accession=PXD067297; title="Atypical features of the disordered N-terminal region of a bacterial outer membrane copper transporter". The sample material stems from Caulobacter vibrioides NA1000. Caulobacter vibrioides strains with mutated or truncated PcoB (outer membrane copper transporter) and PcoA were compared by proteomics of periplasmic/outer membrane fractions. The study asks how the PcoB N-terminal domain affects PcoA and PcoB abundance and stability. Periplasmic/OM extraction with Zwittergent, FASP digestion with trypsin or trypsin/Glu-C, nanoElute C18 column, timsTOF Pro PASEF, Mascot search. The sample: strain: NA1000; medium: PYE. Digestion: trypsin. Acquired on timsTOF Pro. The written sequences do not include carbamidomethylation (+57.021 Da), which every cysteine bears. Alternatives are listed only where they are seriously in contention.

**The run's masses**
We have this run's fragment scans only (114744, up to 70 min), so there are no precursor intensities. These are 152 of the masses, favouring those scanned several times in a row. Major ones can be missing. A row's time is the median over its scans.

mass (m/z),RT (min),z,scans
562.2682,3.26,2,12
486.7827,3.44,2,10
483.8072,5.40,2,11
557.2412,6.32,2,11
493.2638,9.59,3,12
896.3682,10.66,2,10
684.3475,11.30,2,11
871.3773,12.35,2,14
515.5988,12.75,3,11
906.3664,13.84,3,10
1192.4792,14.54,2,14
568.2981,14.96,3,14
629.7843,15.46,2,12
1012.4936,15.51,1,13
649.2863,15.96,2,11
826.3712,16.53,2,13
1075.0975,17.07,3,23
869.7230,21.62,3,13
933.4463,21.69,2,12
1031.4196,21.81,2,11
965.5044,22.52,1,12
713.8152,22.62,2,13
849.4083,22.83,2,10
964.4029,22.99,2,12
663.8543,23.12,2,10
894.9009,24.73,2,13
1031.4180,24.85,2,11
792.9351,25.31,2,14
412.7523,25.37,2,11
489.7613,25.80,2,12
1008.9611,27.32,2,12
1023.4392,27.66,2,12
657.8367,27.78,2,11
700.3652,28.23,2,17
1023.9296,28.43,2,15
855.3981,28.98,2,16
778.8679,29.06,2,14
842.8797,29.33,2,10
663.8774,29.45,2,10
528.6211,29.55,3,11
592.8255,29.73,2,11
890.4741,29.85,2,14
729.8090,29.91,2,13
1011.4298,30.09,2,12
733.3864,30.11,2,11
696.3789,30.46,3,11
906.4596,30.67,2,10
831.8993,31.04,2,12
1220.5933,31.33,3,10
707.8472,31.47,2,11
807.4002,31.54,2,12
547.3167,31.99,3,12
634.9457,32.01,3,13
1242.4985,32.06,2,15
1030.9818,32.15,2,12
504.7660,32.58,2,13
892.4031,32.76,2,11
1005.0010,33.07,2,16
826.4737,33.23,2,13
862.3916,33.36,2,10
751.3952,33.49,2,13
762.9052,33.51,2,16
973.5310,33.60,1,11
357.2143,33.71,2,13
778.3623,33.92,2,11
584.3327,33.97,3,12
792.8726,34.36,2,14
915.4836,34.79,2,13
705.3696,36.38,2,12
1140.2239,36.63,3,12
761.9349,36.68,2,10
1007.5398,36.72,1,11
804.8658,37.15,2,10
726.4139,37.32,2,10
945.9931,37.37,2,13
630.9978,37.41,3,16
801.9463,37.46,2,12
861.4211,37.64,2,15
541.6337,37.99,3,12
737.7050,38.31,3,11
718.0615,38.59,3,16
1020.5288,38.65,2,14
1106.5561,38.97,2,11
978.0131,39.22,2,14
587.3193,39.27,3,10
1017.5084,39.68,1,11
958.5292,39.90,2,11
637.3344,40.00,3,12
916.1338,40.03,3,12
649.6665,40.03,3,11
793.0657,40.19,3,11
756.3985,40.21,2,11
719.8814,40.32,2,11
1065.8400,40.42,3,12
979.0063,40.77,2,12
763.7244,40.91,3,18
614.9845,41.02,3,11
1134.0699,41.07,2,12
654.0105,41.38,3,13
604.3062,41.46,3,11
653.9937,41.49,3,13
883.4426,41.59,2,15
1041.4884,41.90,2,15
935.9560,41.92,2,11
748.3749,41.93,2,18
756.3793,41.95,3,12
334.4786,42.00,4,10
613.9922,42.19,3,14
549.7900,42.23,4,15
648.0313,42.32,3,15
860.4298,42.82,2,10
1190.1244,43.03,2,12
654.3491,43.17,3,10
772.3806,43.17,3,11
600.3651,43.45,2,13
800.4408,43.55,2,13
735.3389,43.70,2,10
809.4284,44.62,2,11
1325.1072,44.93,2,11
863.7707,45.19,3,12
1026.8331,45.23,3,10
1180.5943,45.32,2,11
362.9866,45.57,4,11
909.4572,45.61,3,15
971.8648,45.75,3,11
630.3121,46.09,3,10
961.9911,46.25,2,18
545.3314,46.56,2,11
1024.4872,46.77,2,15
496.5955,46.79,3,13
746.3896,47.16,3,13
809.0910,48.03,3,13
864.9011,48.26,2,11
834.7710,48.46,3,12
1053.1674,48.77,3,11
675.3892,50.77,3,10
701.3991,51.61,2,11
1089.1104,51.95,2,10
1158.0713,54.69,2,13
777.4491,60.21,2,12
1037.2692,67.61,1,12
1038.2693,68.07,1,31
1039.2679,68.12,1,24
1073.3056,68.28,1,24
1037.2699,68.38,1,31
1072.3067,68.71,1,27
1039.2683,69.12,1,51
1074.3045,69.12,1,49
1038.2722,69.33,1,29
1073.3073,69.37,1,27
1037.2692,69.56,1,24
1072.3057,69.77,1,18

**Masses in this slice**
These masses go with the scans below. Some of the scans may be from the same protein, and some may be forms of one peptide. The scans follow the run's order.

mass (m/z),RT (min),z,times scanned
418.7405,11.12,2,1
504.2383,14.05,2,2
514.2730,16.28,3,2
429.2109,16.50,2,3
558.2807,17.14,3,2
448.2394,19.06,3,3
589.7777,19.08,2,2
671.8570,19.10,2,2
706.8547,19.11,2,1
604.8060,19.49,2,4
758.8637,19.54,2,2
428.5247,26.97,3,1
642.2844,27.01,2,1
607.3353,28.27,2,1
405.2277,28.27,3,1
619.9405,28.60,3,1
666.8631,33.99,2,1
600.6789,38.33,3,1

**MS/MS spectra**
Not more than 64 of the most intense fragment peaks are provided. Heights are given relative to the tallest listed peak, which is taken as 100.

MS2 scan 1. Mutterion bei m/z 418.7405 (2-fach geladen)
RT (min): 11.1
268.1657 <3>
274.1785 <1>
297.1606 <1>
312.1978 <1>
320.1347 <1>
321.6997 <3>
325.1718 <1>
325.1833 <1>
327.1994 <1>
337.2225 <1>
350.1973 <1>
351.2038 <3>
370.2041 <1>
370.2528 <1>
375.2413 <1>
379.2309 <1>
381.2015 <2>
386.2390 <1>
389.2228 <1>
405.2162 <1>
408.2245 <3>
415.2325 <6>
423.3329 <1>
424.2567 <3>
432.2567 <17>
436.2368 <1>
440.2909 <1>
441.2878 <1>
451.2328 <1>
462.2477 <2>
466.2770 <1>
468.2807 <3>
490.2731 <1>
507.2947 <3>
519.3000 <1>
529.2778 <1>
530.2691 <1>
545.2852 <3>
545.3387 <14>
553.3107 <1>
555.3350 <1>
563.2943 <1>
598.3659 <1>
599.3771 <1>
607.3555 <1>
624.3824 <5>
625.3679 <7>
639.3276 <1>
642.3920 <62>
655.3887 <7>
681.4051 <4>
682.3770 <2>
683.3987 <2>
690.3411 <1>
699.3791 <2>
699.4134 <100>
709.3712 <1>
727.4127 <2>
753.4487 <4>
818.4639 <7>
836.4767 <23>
Rank 1: HGPIGTVR [almost certain]
Source protein: Replicative DNA helicase (CCNA_01737, A0A0H3C7A8)
Peaks accounted for: 268.1657 int(GPI); 321.6997 y6 2+; 415.2325 y4-NH3; 432.2567 y4; 462.2477 b5; 468.2807 int(PIGTV); 545.2852 b6-H2O; 545.3387 y5; 563.2943 b6; 624.3824 y6-H2O; 625.3679 y6-NH3; 642.3920 y6; 681.4051 y7-H2O; 699.4134 y7; 836.4767 precursor

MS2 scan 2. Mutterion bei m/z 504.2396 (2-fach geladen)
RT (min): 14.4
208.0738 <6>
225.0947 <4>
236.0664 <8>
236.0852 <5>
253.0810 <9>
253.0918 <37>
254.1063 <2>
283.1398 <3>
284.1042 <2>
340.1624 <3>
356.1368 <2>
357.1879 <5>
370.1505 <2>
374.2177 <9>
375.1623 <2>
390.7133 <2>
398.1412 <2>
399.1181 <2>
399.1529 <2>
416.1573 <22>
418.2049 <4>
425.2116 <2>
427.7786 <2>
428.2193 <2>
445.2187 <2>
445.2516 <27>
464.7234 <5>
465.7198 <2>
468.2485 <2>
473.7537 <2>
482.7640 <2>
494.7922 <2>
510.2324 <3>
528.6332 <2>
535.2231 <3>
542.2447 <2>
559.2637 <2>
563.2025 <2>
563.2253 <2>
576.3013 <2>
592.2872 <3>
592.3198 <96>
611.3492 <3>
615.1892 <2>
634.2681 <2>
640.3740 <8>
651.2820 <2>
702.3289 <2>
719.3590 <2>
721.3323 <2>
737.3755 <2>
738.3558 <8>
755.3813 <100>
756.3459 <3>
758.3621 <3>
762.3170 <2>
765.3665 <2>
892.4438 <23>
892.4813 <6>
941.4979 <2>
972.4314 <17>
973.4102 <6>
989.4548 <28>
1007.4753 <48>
Rank 1: DHYFAQAR [almost certain]
Source protein: Replicative DNA helicase (CCNA_01737, A0A0H3C7A8)
Peaks accounted for: 225.0947 a2; 253.0918 b2; 357.1879 y3-NH3; 374.2177 y3; 398.1412 b3-H2O; 416.1573 b3; 428.2193 y4-NH3; 445.2516 y4; 510.2324 int(YFAQ); 563.2253 b4; 592.3198 y5; 634.2681 b5; 738.3558 y6-NH3; 755.3813 y6; 762.3170 b6; 892.4438 y7; 1007.4753 precursor

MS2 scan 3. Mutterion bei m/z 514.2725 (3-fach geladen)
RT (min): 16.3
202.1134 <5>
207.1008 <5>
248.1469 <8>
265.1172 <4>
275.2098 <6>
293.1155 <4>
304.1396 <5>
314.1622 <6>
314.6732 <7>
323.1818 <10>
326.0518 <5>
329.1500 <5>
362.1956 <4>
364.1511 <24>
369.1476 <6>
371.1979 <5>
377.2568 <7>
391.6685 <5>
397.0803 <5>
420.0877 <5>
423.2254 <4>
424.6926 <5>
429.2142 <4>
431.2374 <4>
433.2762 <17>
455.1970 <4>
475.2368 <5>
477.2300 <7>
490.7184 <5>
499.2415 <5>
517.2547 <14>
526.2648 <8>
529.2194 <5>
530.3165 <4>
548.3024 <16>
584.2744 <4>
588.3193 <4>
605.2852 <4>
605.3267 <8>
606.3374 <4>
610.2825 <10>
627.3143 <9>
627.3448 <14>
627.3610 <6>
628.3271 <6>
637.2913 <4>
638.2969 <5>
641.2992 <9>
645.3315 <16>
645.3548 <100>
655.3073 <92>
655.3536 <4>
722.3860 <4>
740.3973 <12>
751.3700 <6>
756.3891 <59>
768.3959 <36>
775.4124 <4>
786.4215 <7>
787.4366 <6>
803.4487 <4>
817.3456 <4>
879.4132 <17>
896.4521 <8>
Rank 1: KYAYEIQPDGTKK [almost certain]
Source protein: Replicative DNA helicase (CCNA_01737, A0A0H3C7A8)
Peaks accounted for: 275.2098 y2; 323.1818 y6 2+; 364.1511 int(AYE); 433.2762 y4; 477.2300 int(AYEI); 526.2648 b4; 548.3024 y5; 627.3143 a5; 627.3448 y6-H2O; 628.3271 y6-NH3; 637.2913 b5-H2O; 645.3548 y6; 655.3073 b5; 740.3973 a6; 751.3700 b6-NH3; 756.3891 y7-NH3; 768.3959 b6; 896.4521 b7

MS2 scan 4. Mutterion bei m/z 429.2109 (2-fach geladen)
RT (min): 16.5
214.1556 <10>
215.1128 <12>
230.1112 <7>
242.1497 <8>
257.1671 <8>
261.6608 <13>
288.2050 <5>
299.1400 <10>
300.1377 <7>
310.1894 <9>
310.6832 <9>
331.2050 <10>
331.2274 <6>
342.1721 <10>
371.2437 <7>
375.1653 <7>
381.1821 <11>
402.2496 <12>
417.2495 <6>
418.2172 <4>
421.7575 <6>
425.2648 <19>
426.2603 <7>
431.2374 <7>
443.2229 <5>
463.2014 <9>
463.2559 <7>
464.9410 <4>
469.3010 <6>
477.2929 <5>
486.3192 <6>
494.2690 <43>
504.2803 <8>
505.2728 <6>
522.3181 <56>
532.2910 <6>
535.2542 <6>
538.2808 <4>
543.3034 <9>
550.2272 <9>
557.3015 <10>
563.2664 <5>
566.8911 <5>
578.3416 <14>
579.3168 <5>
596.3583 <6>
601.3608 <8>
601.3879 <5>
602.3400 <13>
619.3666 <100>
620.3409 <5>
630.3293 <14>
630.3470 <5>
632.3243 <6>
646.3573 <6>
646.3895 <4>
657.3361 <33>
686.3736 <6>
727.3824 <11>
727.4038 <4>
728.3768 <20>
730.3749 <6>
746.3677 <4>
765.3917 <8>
Rank 1: EAYYVGR [highly likely]
Source protein: Replicative DNA helicase (CCNA_01737, A0A0H3C7A8)
Peaks accounted for: 215.1128 y2-NH3; 331.2050 y3; 494.2690 y4; 657.3361 y5; 728.3768 y6

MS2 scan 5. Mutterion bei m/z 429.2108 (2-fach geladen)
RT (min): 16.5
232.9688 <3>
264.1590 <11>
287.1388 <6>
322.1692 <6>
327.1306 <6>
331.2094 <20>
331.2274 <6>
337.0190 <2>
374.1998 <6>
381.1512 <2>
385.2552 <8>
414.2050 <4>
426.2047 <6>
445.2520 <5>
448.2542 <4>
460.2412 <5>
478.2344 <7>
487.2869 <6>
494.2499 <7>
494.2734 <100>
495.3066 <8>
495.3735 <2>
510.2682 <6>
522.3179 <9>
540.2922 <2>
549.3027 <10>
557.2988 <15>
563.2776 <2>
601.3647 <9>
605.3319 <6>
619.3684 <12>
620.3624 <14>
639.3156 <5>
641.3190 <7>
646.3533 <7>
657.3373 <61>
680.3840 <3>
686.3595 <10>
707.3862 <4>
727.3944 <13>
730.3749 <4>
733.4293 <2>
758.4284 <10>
Same precursor as scan 4 and at about the same time. Recurring here: scan 4's y3, y4 and y5.
Rank 1: EAYYVGR [highly likely]
Source protein: Replicative DNA helicase (CCNA_01737, A0A0H3C7A8)
Peaks accounted for: 331.2094 y3; 426.2047 int(YYV); 494.2734 y4; 657.3373 y5

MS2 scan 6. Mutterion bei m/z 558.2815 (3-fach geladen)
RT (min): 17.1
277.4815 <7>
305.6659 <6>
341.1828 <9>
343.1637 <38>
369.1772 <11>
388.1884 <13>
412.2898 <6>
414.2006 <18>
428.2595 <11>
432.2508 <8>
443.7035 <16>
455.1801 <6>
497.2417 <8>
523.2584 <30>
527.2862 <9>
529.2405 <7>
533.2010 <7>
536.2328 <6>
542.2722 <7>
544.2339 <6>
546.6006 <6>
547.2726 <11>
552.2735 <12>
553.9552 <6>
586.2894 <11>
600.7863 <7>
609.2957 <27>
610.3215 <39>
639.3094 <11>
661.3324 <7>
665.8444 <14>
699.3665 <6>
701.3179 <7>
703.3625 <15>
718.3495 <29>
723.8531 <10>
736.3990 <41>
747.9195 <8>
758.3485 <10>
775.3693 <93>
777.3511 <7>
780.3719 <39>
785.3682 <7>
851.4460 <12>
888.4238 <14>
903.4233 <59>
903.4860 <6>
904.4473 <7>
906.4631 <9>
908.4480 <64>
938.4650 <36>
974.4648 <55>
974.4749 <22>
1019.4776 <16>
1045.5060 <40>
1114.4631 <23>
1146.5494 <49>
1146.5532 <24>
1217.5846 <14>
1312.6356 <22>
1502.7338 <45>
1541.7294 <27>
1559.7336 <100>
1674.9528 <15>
Rank 1: IGGDIATAAQGGNDEKR [almost certain]
Source protein: Replicative DNA helicase (CCNA_01737, A0A0H3C7A8)
Peaks accounted for: 343.1637 b4; 388.1884 y7 2+; 432.2508 y3; 443.7035 y8-NH3 2+; 523.2584 y10 2+; 527.2862 b6; 547.2726 y4; 552.2735 precursor-H2O 3+; 600.7863 y12-NH3 2+; 609.2957 y12 2+; 610.3215 b7-H2O; 661.3324 y5; 665.8444 y13 2+; 699.3665 b8; 701.3179 y6-NH3; 718.3495 y6; 758.3485 y7-NH3; 775.3693 y7; 780.3719 y16 2+; 903.4233 y8; 938.4650 b11-NH3; 974.4648 y9; 1045.5060 y10; 1146.5494 y11; 1217.5846 y12; 1312.6356 y13-H2O; 1502.7338 y15; 1541.7294 y16-H2O; 1559.7336 y16

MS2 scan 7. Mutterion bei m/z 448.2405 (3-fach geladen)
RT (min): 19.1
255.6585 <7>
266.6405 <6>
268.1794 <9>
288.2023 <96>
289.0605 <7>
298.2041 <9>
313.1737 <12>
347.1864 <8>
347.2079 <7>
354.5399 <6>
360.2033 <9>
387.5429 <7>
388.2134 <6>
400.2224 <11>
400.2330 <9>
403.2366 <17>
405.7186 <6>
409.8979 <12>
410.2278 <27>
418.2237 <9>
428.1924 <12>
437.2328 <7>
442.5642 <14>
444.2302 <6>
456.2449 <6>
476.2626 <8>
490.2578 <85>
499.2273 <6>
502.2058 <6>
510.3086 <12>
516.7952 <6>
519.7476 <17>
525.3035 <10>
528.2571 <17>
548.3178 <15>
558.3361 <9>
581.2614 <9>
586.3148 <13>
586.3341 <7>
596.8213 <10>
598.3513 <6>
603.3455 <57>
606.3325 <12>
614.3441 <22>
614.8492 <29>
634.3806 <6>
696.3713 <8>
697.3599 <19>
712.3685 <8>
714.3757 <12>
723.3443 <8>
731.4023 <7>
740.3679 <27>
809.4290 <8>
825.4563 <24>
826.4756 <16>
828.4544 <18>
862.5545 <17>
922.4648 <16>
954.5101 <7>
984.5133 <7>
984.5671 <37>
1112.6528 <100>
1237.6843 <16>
Rank 1: DDKRPQLSDLR [almost certain]
Source protein: Replicative DNA helicase (CCNA_01737, A0A0H3C7A8)
Peaks accounted for: 288.2023 y2; 400.2330 int(DKR); 409.8979 y10 3+; 418.2237 b7-H2O 2+; 442.5642 precursor-NH3 3+; 490.2578 y4; 519.7476 b9-NH3 2+; 528.2571 b9 2+; 548.3178 y9-NH3 2+; 586.3148 y5-NH3; 603.3455 y5; 614.3441 y10 2+; 614.8492 y10 2+ 13C; 712.3685 a6; 714.3757 y6-NH3; 723.3443 b6-NH3; 731.4023 y6; 740.3679 b6; 828.4544 y7; 922.4648 b8-H2O; 984.5671 y8; 1112.6528 y9

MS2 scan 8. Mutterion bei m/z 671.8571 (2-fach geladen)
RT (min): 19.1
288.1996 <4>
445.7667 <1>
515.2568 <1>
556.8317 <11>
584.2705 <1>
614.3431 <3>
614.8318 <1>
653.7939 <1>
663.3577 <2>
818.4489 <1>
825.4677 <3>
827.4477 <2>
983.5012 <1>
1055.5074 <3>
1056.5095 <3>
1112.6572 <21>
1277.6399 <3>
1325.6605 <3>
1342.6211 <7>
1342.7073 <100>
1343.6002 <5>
Same neutral mass as scan 7, at another charge and at about the same time. The peaks in common include that scan's y2, y9 and y10 2+.
Rank 1: DDKRPQLSDLR [highly likely]
Source protein: Replicative DNA helicase (CCNA_01737, A0A0H3C7A8)
Peaks accounted for: 288.1996 y2; 515.2568 b4; 556.8317 y9 2+; 614.3431 y10 2+; 1055.5074 b9; 1056.5095 b9 13C; 1112.6572 y9; 1342.7073 precursor

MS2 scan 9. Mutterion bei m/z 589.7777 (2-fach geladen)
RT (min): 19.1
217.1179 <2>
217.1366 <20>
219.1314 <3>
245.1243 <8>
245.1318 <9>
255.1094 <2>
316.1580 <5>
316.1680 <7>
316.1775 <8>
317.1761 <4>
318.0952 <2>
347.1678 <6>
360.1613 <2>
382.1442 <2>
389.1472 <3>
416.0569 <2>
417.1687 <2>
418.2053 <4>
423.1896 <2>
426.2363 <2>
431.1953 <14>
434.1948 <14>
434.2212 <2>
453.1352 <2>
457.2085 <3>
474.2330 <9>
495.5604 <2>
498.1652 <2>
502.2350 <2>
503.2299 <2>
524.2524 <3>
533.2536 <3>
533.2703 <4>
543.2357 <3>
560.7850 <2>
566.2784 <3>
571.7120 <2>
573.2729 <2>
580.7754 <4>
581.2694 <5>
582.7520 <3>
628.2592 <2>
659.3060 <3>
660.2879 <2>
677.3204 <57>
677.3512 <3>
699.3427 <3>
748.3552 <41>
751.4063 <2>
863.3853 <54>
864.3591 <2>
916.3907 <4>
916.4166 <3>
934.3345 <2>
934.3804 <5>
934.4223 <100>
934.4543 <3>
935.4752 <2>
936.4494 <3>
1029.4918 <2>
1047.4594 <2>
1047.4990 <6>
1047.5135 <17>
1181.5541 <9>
Rank 1: MLADASGVSGDR [almost certain]
Source protein: Replicative DNA helicase (CCNA_01737, A0A0H3C7A8)
Peaks accounted for: 217.1366 a2; 245.1318 b2; 316.1680 b3; 347.1678 y3; 417.1687 y4-NH3; 423.1896 y9-H2O 2+; 431.1953 b4; 434.1948 y4; 502.2350 b5; 524.2524 y11 2+; 533.2703 y5; 573.2729 y6-NH3; 580.7754 precursor-H2O 2+; 581.2694 precursor-NH3 2+; 659.3060 y7-H2O; 660.2879 y7-NH3; 677.3204 y7; 748.3552 y8; 863.3853 y9; 916.4166 y10-H2O; 934.4223 y10; 1029.4918 y11-H2O; 1047.5135 y11

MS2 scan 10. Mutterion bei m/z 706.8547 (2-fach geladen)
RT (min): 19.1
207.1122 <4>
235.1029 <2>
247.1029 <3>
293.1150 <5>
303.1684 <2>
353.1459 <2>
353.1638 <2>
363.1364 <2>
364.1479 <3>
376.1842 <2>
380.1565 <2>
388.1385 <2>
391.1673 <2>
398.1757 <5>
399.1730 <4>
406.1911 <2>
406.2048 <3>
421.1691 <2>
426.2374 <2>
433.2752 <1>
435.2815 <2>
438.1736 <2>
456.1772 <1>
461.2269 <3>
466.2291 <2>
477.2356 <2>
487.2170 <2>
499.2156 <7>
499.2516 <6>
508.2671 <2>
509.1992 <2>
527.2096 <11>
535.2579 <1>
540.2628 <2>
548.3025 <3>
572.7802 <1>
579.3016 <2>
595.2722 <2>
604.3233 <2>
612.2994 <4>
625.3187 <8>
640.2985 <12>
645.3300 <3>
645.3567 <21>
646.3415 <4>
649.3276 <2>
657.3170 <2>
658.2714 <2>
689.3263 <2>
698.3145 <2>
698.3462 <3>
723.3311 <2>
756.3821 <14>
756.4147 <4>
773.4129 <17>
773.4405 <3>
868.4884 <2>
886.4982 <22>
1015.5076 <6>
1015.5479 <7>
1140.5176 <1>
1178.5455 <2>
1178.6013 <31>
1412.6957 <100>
Against scan 3, this peptide measures about 128.10 Da lighter. Shared peaks include that scan's y4, y5 and y6. Moved by the same mass: that scan's b5 to 527.2096 (b4 here), b6 to 640.2985 (b5 here).
Rank 1: YAYEIQPDGTKK [almost certain]
Source protein: Replicative DNA helicase (CCNA_01737, A0A0H3C7A8)
Peaks accounted for: 207.1122 a2; 293.1150 int(YE); 364.1479 int(AYE); 380.1565 b3-H2O; 398.1757 b3; 433.2752 y4; 477.2356 int(AYEI); 499.2156 a4; 499.2516 int(PDGTK); 508.2671 y9 2+; 509.1992 b4-H2O; 527.2096 b4; 548.3025 y5; 612.2994 a5; 625.3187 y11 2+; 640.2985 b5; 645.3567 y6; 698.3462 precursor-NH3 2+; 756.3821 y7-NH3; 773.4129 y7; 868.4884 y8-H2O; 886.4982 y8; 1015.5479 y9; 1178.6013 y10; 1412.6957 precursor

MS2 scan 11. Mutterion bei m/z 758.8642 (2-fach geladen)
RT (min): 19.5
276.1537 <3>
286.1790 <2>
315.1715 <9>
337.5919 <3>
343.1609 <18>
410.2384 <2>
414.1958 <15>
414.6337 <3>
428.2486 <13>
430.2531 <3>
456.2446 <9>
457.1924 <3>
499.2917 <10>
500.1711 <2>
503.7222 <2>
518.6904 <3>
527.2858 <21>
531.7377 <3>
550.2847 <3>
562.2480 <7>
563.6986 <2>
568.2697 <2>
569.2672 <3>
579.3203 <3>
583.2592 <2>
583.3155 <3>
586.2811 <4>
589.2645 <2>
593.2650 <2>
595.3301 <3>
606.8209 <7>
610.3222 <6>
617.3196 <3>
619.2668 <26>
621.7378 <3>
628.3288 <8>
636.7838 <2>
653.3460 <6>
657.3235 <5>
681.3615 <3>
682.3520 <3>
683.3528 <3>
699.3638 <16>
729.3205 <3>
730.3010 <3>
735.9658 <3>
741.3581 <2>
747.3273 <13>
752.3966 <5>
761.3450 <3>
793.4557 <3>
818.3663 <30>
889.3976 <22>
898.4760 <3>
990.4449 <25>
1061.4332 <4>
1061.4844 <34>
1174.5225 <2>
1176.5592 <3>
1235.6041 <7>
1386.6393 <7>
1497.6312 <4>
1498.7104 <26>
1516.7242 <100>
Compared with scan 6, the neutral mass is about 156.11 Da lighter. The peaks in common include scan 6's b4, b6 and b8. Shifted by that mass: scan 6's y6 to 562.2480 (y5 here), y7 to 619.2668 (y6 here), y8 to 747.3273 (y7 here), y9 to 818.3663 (y8 here), y10 to 889.3976 (y9 here).
Rank 1: IGGDIATAAQGGNDEK [almost certain]
Source protein: Replicative DNA helicase (CCNA_01737, A0A0H3C7A8)
Peaks accounted for: 276.1537 y2; 343.1609 b4; 428.2486 a5; 456.2446 b5; 527.2858 b6; 562.2480 y5; 610.3222 b7-H2O; 619.2668 y6; 628.3288 b7; 636.7838 y13-NH3 2+; 681.3615 b8-H2O; 699.3638 b8; 729.3205 y7-H2O; 730.3010 y7-NH3; 747.3273 y7; 752.3966 b9-H2O; 818.3663 y8; 889.3976 y9; 990.4449 y10; 1061.4844 y11; 1516.7242 precursor

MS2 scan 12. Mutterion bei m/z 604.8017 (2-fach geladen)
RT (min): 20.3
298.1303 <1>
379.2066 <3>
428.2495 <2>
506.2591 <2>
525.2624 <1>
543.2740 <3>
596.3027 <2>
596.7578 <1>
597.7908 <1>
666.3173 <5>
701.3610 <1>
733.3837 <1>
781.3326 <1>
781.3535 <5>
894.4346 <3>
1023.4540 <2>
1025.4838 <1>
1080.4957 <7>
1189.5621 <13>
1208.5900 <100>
Rank 1: KGEIDASEFGR [almost certain]
Source protein: Replicative DNA helicase (CCNA_01737, A0A0H3C7A8)
Peaks accounted for: 379.2066 y3; 428.2495 b4; 525.2624 b5-H2O; 543.2740 b5; 596.3027 b6-H2O; 666.3173 y6; 781.3535 y7; 894.4346 y8; 1023.4540 y9; 1080.4957 y10; 1208.5900 precursor

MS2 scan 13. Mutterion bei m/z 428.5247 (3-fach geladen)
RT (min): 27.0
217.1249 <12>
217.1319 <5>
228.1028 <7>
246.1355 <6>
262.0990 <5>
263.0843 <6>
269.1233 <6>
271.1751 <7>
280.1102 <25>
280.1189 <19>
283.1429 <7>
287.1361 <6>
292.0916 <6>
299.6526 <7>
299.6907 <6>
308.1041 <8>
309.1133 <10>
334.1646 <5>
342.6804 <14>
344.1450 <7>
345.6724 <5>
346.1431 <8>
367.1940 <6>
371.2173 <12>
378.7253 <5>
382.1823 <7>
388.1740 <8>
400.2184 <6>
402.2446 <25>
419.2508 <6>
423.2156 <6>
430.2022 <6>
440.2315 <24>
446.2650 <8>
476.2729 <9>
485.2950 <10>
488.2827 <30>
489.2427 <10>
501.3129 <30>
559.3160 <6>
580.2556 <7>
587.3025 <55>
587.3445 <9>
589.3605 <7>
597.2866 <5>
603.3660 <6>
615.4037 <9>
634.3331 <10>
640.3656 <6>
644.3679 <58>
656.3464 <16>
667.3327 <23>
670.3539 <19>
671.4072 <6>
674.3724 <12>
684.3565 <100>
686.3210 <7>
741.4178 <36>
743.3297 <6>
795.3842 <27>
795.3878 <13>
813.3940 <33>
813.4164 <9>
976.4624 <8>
Rank 1: CFYEPFHQR [almost certain]
Source protein: Replicative DNA helicase (CCNA_01737, A0A0H3C7A8)
Peaks accounted for: 280.1102 a2; 308.1041 b2; 334.1646 y5-NH3 2+; 342.6804 y5 2+; 382.1823 int(PFH); 440.2315 y3; 587.3025 y4; 667.3327 y5-NH3; 684.3565 y5; 795.3878 y6-H2O; 813.3940 y6; 976.4624 y7

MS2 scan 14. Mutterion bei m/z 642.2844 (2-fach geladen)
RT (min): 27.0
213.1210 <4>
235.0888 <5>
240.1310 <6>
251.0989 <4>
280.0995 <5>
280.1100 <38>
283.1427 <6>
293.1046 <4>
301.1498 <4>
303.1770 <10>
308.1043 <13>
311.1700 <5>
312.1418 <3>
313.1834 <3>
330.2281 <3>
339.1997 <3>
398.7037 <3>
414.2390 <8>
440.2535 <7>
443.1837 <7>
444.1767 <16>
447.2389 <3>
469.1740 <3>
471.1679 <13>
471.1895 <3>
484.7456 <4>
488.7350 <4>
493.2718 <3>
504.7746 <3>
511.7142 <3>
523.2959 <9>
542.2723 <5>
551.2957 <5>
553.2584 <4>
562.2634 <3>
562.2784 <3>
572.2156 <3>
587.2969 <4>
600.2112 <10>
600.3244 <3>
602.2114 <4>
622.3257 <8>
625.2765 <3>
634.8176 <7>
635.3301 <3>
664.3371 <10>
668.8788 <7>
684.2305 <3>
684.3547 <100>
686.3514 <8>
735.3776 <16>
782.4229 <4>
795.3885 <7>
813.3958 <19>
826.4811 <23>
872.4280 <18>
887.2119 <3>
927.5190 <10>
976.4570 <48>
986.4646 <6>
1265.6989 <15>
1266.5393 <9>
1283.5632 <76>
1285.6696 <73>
The same neutral mass as scan 13, at another charge and at about the same time. The peaks in common include scan 13's b2, y4, y5, y6 and y7.
Rank 1: CFYEPFHQR [almost certain]
Source protein: Replicative DNA helicase (CCNA_01737, A0A0H3C7A8)
Peaks accounted for: 280.1100 a2; 303.1770 y2; 308.1043 b2; 471.1679 b3; 488.7350 y7 2+; 553.2584 y8-H2O 2+; 562.2634 y8 2+; 572.2156 a4; 587.2969 y4; 600.2112 b4; 684.3547 y5; 795.3885 y6-H2O; 813.3958 y6; 976.4570 y7; 1283.5632 precursor

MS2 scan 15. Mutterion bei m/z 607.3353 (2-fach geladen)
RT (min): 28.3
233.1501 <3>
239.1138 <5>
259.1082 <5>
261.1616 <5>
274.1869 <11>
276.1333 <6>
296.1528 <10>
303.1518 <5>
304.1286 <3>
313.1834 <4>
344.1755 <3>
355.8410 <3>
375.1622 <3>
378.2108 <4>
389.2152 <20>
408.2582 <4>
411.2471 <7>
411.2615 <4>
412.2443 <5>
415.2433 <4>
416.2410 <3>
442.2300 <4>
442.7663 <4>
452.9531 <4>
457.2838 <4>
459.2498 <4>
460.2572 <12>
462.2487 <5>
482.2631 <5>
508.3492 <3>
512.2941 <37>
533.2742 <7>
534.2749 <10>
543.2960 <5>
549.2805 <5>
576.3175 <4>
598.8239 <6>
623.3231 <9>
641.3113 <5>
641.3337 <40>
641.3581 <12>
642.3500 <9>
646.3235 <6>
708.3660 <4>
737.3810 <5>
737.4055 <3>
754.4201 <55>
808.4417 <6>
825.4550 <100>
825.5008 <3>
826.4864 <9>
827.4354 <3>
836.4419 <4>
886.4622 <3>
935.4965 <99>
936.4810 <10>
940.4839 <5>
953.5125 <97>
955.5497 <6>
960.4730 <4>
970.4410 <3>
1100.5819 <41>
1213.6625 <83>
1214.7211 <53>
Rank 1: LFQAIETHVR [almost certain]
Source protein: Replicative DNA helicase (CCNA_01737, A0A0H3C7A8)
Peaks accounted for: 239.1138 int(TH); 261.1616 b2; 274.1869 y2; 276.1333 int(FQ); 389.2152 b3; 411.2471 y3; 442.2300 int(QAIE); 460.2572 b4; 512.2941 y4; 598.8239 precursor-NH3 2+; 623.3231 y5-H2O; 641.3337 y5; 754.4201 y6; 808.4417 y7-NH3; 825.4550 y7; 935.4965 y8-H2O; 936.4810 y8-NH3; 940.4839 b8; 953.5125 y8; 1100.5819 y9; 1213.6625 precursor

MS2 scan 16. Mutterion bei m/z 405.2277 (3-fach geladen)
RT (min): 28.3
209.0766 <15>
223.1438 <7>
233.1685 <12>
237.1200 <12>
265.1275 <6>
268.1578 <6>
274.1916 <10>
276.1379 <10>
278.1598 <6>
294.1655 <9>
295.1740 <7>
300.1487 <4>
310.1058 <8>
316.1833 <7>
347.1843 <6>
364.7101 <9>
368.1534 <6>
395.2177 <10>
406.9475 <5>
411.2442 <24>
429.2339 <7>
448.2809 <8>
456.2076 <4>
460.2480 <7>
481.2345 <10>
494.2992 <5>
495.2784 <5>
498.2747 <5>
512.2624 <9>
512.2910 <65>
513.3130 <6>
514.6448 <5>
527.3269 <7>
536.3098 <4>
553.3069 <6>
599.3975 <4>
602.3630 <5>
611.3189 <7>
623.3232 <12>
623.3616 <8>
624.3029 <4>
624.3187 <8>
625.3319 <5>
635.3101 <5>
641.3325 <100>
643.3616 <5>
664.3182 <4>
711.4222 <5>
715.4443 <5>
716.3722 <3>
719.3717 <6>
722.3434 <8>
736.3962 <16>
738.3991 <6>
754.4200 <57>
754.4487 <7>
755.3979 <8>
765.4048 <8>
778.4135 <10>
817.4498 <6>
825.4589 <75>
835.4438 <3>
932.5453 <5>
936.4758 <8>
Same neutral mass as scan 15, in a different charge state and at about the same time. The peaks in common include scan 15's b4, y2, y3, y4, y5, y6 and y7.
Rank 1: LFQAIETHVR [almost certain]
Source protein: Replicative DNA helicase (CCNA_01737, A0A0H3C7A8)
Peaks accounted for: 233.1685 a2; 274.1916 y2; 368.1534 int(ETH); 411.2442 y3; 460.2480 b4; 481.2345 int(IETH); 512.2910 y4; 623.3232 y5-H2O; 624.3029 y5-NH3; 641.3325 y5; 736.3962 y6-H2O; 754.4200 y6; 825.4589 y7; 936.4758 y8-NH3

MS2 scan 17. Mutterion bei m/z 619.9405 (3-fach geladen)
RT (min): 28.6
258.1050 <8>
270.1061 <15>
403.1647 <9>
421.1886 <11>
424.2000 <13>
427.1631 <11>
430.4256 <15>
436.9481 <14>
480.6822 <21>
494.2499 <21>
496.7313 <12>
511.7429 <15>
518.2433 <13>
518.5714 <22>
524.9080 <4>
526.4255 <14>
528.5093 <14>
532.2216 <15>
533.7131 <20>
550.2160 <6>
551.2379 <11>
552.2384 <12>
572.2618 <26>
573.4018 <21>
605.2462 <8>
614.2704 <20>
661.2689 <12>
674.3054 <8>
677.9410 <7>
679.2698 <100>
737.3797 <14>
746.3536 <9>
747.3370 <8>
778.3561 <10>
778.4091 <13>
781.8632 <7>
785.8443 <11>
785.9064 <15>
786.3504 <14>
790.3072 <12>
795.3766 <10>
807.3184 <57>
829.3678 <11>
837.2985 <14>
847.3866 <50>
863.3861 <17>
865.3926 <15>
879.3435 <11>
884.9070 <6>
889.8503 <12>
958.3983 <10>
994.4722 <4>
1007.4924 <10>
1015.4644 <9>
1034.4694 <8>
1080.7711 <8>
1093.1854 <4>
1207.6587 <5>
Rank 1: EGTPEHLTWQEEMDR [highly likely]
Source protein: Replicative DNA helicase (CCNA_01737, A0A0H3C7A8)
Peaks accounted for: 270.1061 b3-H2O; 403.1647 y3-H2O; 421.1886 y3; 424.2000 b8-H2O 2+; 532.2216 y4-H2O; 550.2160 y4; 614.2704 precursor-NH3 3+; 661.2689 y5-H2O; 679.2698 y5; 746.3536 b7-H2O; 785.8443 y12 2+; 786.3504 y12 2+ 13C; 790.3072 y6-NH3; 807.3184 y6; 847.3866 b8-H2O; 865.3926 b8

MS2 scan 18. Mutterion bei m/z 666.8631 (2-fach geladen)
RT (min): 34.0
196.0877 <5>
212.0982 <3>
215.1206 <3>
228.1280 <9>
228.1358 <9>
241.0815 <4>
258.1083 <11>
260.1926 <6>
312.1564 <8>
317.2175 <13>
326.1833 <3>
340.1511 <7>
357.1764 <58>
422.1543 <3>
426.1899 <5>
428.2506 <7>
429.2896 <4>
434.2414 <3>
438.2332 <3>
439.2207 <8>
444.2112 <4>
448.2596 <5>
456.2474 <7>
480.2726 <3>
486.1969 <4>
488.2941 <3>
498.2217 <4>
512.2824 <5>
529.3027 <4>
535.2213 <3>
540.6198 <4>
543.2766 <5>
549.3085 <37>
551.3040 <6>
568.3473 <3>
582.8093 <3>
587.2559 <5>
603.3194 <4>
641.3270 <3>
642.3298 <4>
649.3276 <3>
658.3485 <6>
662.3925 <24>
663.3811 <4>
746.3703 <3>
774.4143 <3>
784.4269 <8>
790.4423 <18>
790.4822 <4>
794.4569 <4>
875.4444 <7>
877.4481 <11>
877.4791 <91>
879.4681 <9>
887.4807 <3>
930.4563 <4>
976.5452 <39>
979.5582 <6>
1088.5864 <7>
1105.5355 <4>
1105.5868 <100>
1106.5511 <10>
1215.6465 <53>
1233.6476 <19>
Rank 1: VQEVSQITMGLK [almost certain]
Source protein: Replicative DNA helicase (CCNA_01737, A0A0H3C7A8)
Peaks accounted for: 228.1358 b2; 258.1083 int(QE); 260.1926 y2; 317.2175 y3; 340.1511 b3-NH3; 357.1764 b3; 428.2506 a4; 438.2332 b4-H2O; 439.2207 b4-NH3; 444.2112 int(QEVS); 448.2596 y4; 456.2474 b4; 480.2726 y9-NH3 2+; 543.2766 b5; 549.3085 y5; 658.3485 precursor-NH3 2+; 662.3925 y6; 784.4269 b7; 790.4423 y7; 877.4791 y8; 976.5452 y9; 1088.5864 y10-NH3; 1105.5868 y10; 1215.6465 y11-H2O; 1233.6476 y11

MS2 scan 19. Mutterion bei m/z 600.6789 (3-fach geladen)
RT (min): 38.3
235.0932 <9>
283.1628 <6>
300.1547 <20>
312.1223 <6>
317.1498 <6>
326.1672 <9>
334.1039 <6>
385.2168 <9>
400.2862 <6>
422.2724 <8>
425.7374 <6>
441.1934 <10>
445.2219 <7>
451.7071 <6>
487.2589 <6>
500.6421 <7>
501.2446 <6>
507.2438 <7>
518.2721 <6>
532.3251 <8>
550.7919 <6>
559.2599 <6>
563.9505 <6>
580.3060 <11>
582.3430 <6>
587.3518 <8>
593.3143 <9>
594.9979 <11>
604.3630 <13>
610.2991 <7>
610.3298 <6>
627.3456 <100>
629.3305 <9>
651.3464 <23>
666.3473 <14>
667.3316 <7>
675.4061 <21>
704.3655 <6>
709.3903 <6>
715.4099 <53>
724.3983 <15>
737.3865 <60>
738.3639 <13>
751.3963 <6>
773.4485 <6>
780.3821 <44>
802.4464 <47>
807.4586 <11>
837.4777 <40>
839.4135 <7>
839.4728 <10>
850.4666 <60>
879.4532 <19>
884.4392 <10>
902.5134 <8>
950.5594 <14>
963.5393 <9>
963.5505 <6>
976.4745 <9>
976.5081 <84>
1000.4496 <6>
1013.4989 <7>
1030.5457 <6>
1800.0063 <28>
Rank 1: KGQLAEPILLADEFKK [highly likely]
Source protein: Replicative DNA helicase (CCNA_01737, A0A0H3C7A8)
Peaks accounted for: 300.1547 int(LAD); 422.2724 y3; 425.7374 y7 2+; 532.3251 b10 2+; 587.3518 y10 2+; 594.9979 precursor-NH3 3+; 610.3298 b6-NH3; 627.3456 b6; 666.3473 y5; 724.3983 b7; 737.3865 y6; 837.4777 b8; 850.4666 y7; 950.5594 b9; 963.5505 y8

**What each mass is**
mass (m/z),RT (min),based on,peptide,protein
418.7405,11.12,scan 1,HGPIGTVR,Replicative DNA helicase (A0A0H3C7A8)
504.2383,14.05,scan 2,DHYFAQAR,Replicative DNA helicase (A0A0H3C7A8)
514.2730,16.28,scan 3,KYAYEIQPDGTKK,Replicative DNA helicase (A0A0H3C7A8)
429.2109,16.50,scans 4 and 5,EAYYVGR,Replicative DNA helicase (A0A0H3C7A8)
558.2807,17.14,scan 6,IGGDIATAAQGGNDEKR,Replicative DNA helicase (A0A0H3C7A8)
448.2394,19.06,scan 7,DDKRPQLSDLR,Replicative DNA helicase (A0A0H3C7A8)
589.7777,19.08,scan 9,MLADASGVSGDR,Replicative DNA helicase (A0A0H3C7A8)
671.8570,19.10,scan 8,DDKRPQLSDLR,Replicative DNA helicase (A0A0H3C7A8)
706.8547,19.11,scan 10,YAYEIQPDGTKK,Replicative DNA helicase (A0A0H3C7A8)
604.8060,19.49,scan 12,KGEIDASEFGR,Replicative DNA helicase (A0A0H3C7A8)
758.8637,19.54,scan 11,IGGDIATAAQGGNDEK,Replicative DNA helicase (A0A0H3C7A8)
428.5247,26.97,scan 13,CFYEPFHQR,Replicative DNA helicase (A0A0H3C7A8)
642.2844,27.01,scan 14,CFYEPFHQR,Replicative DNA helicase (A0A0H3C7A8)
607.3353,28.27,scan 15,LFQAIETHVR,Replicative DNA helicase (A0A0H3C7A8)
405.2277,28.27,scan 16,LFQAIETHVR,Replicative DNA helicase (A0A0H3C7A8)
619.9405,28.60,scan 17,EGTPEHLTWQEEMDR,Replicative DNA helicase (A0A0H3C7A8)
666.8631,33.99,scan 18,VQEVSQITMGLK,Replicative DNA helicase (A0A0H3C7A8)
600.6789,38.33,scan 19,KGQLAEPILLADEFKK,Replicative DNA helicase (A0A0H3C7A8)

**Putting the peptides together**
- Scans 1, 2, 3, 4, 5, 6, 7, 8, 9, 10, 11, 12, 13, 14, 15, 16, 17, 18 and 19: 15 peptides of Replicative DNA helicase (CCNA_01737, A0A0H3C7A8). These scans cover residues 56-90, 135-151, 248-260, 283-294, 297-307, 369-380, 404-414, 432-438, 443-457, 471-478 and 494-501 of its 507 residues.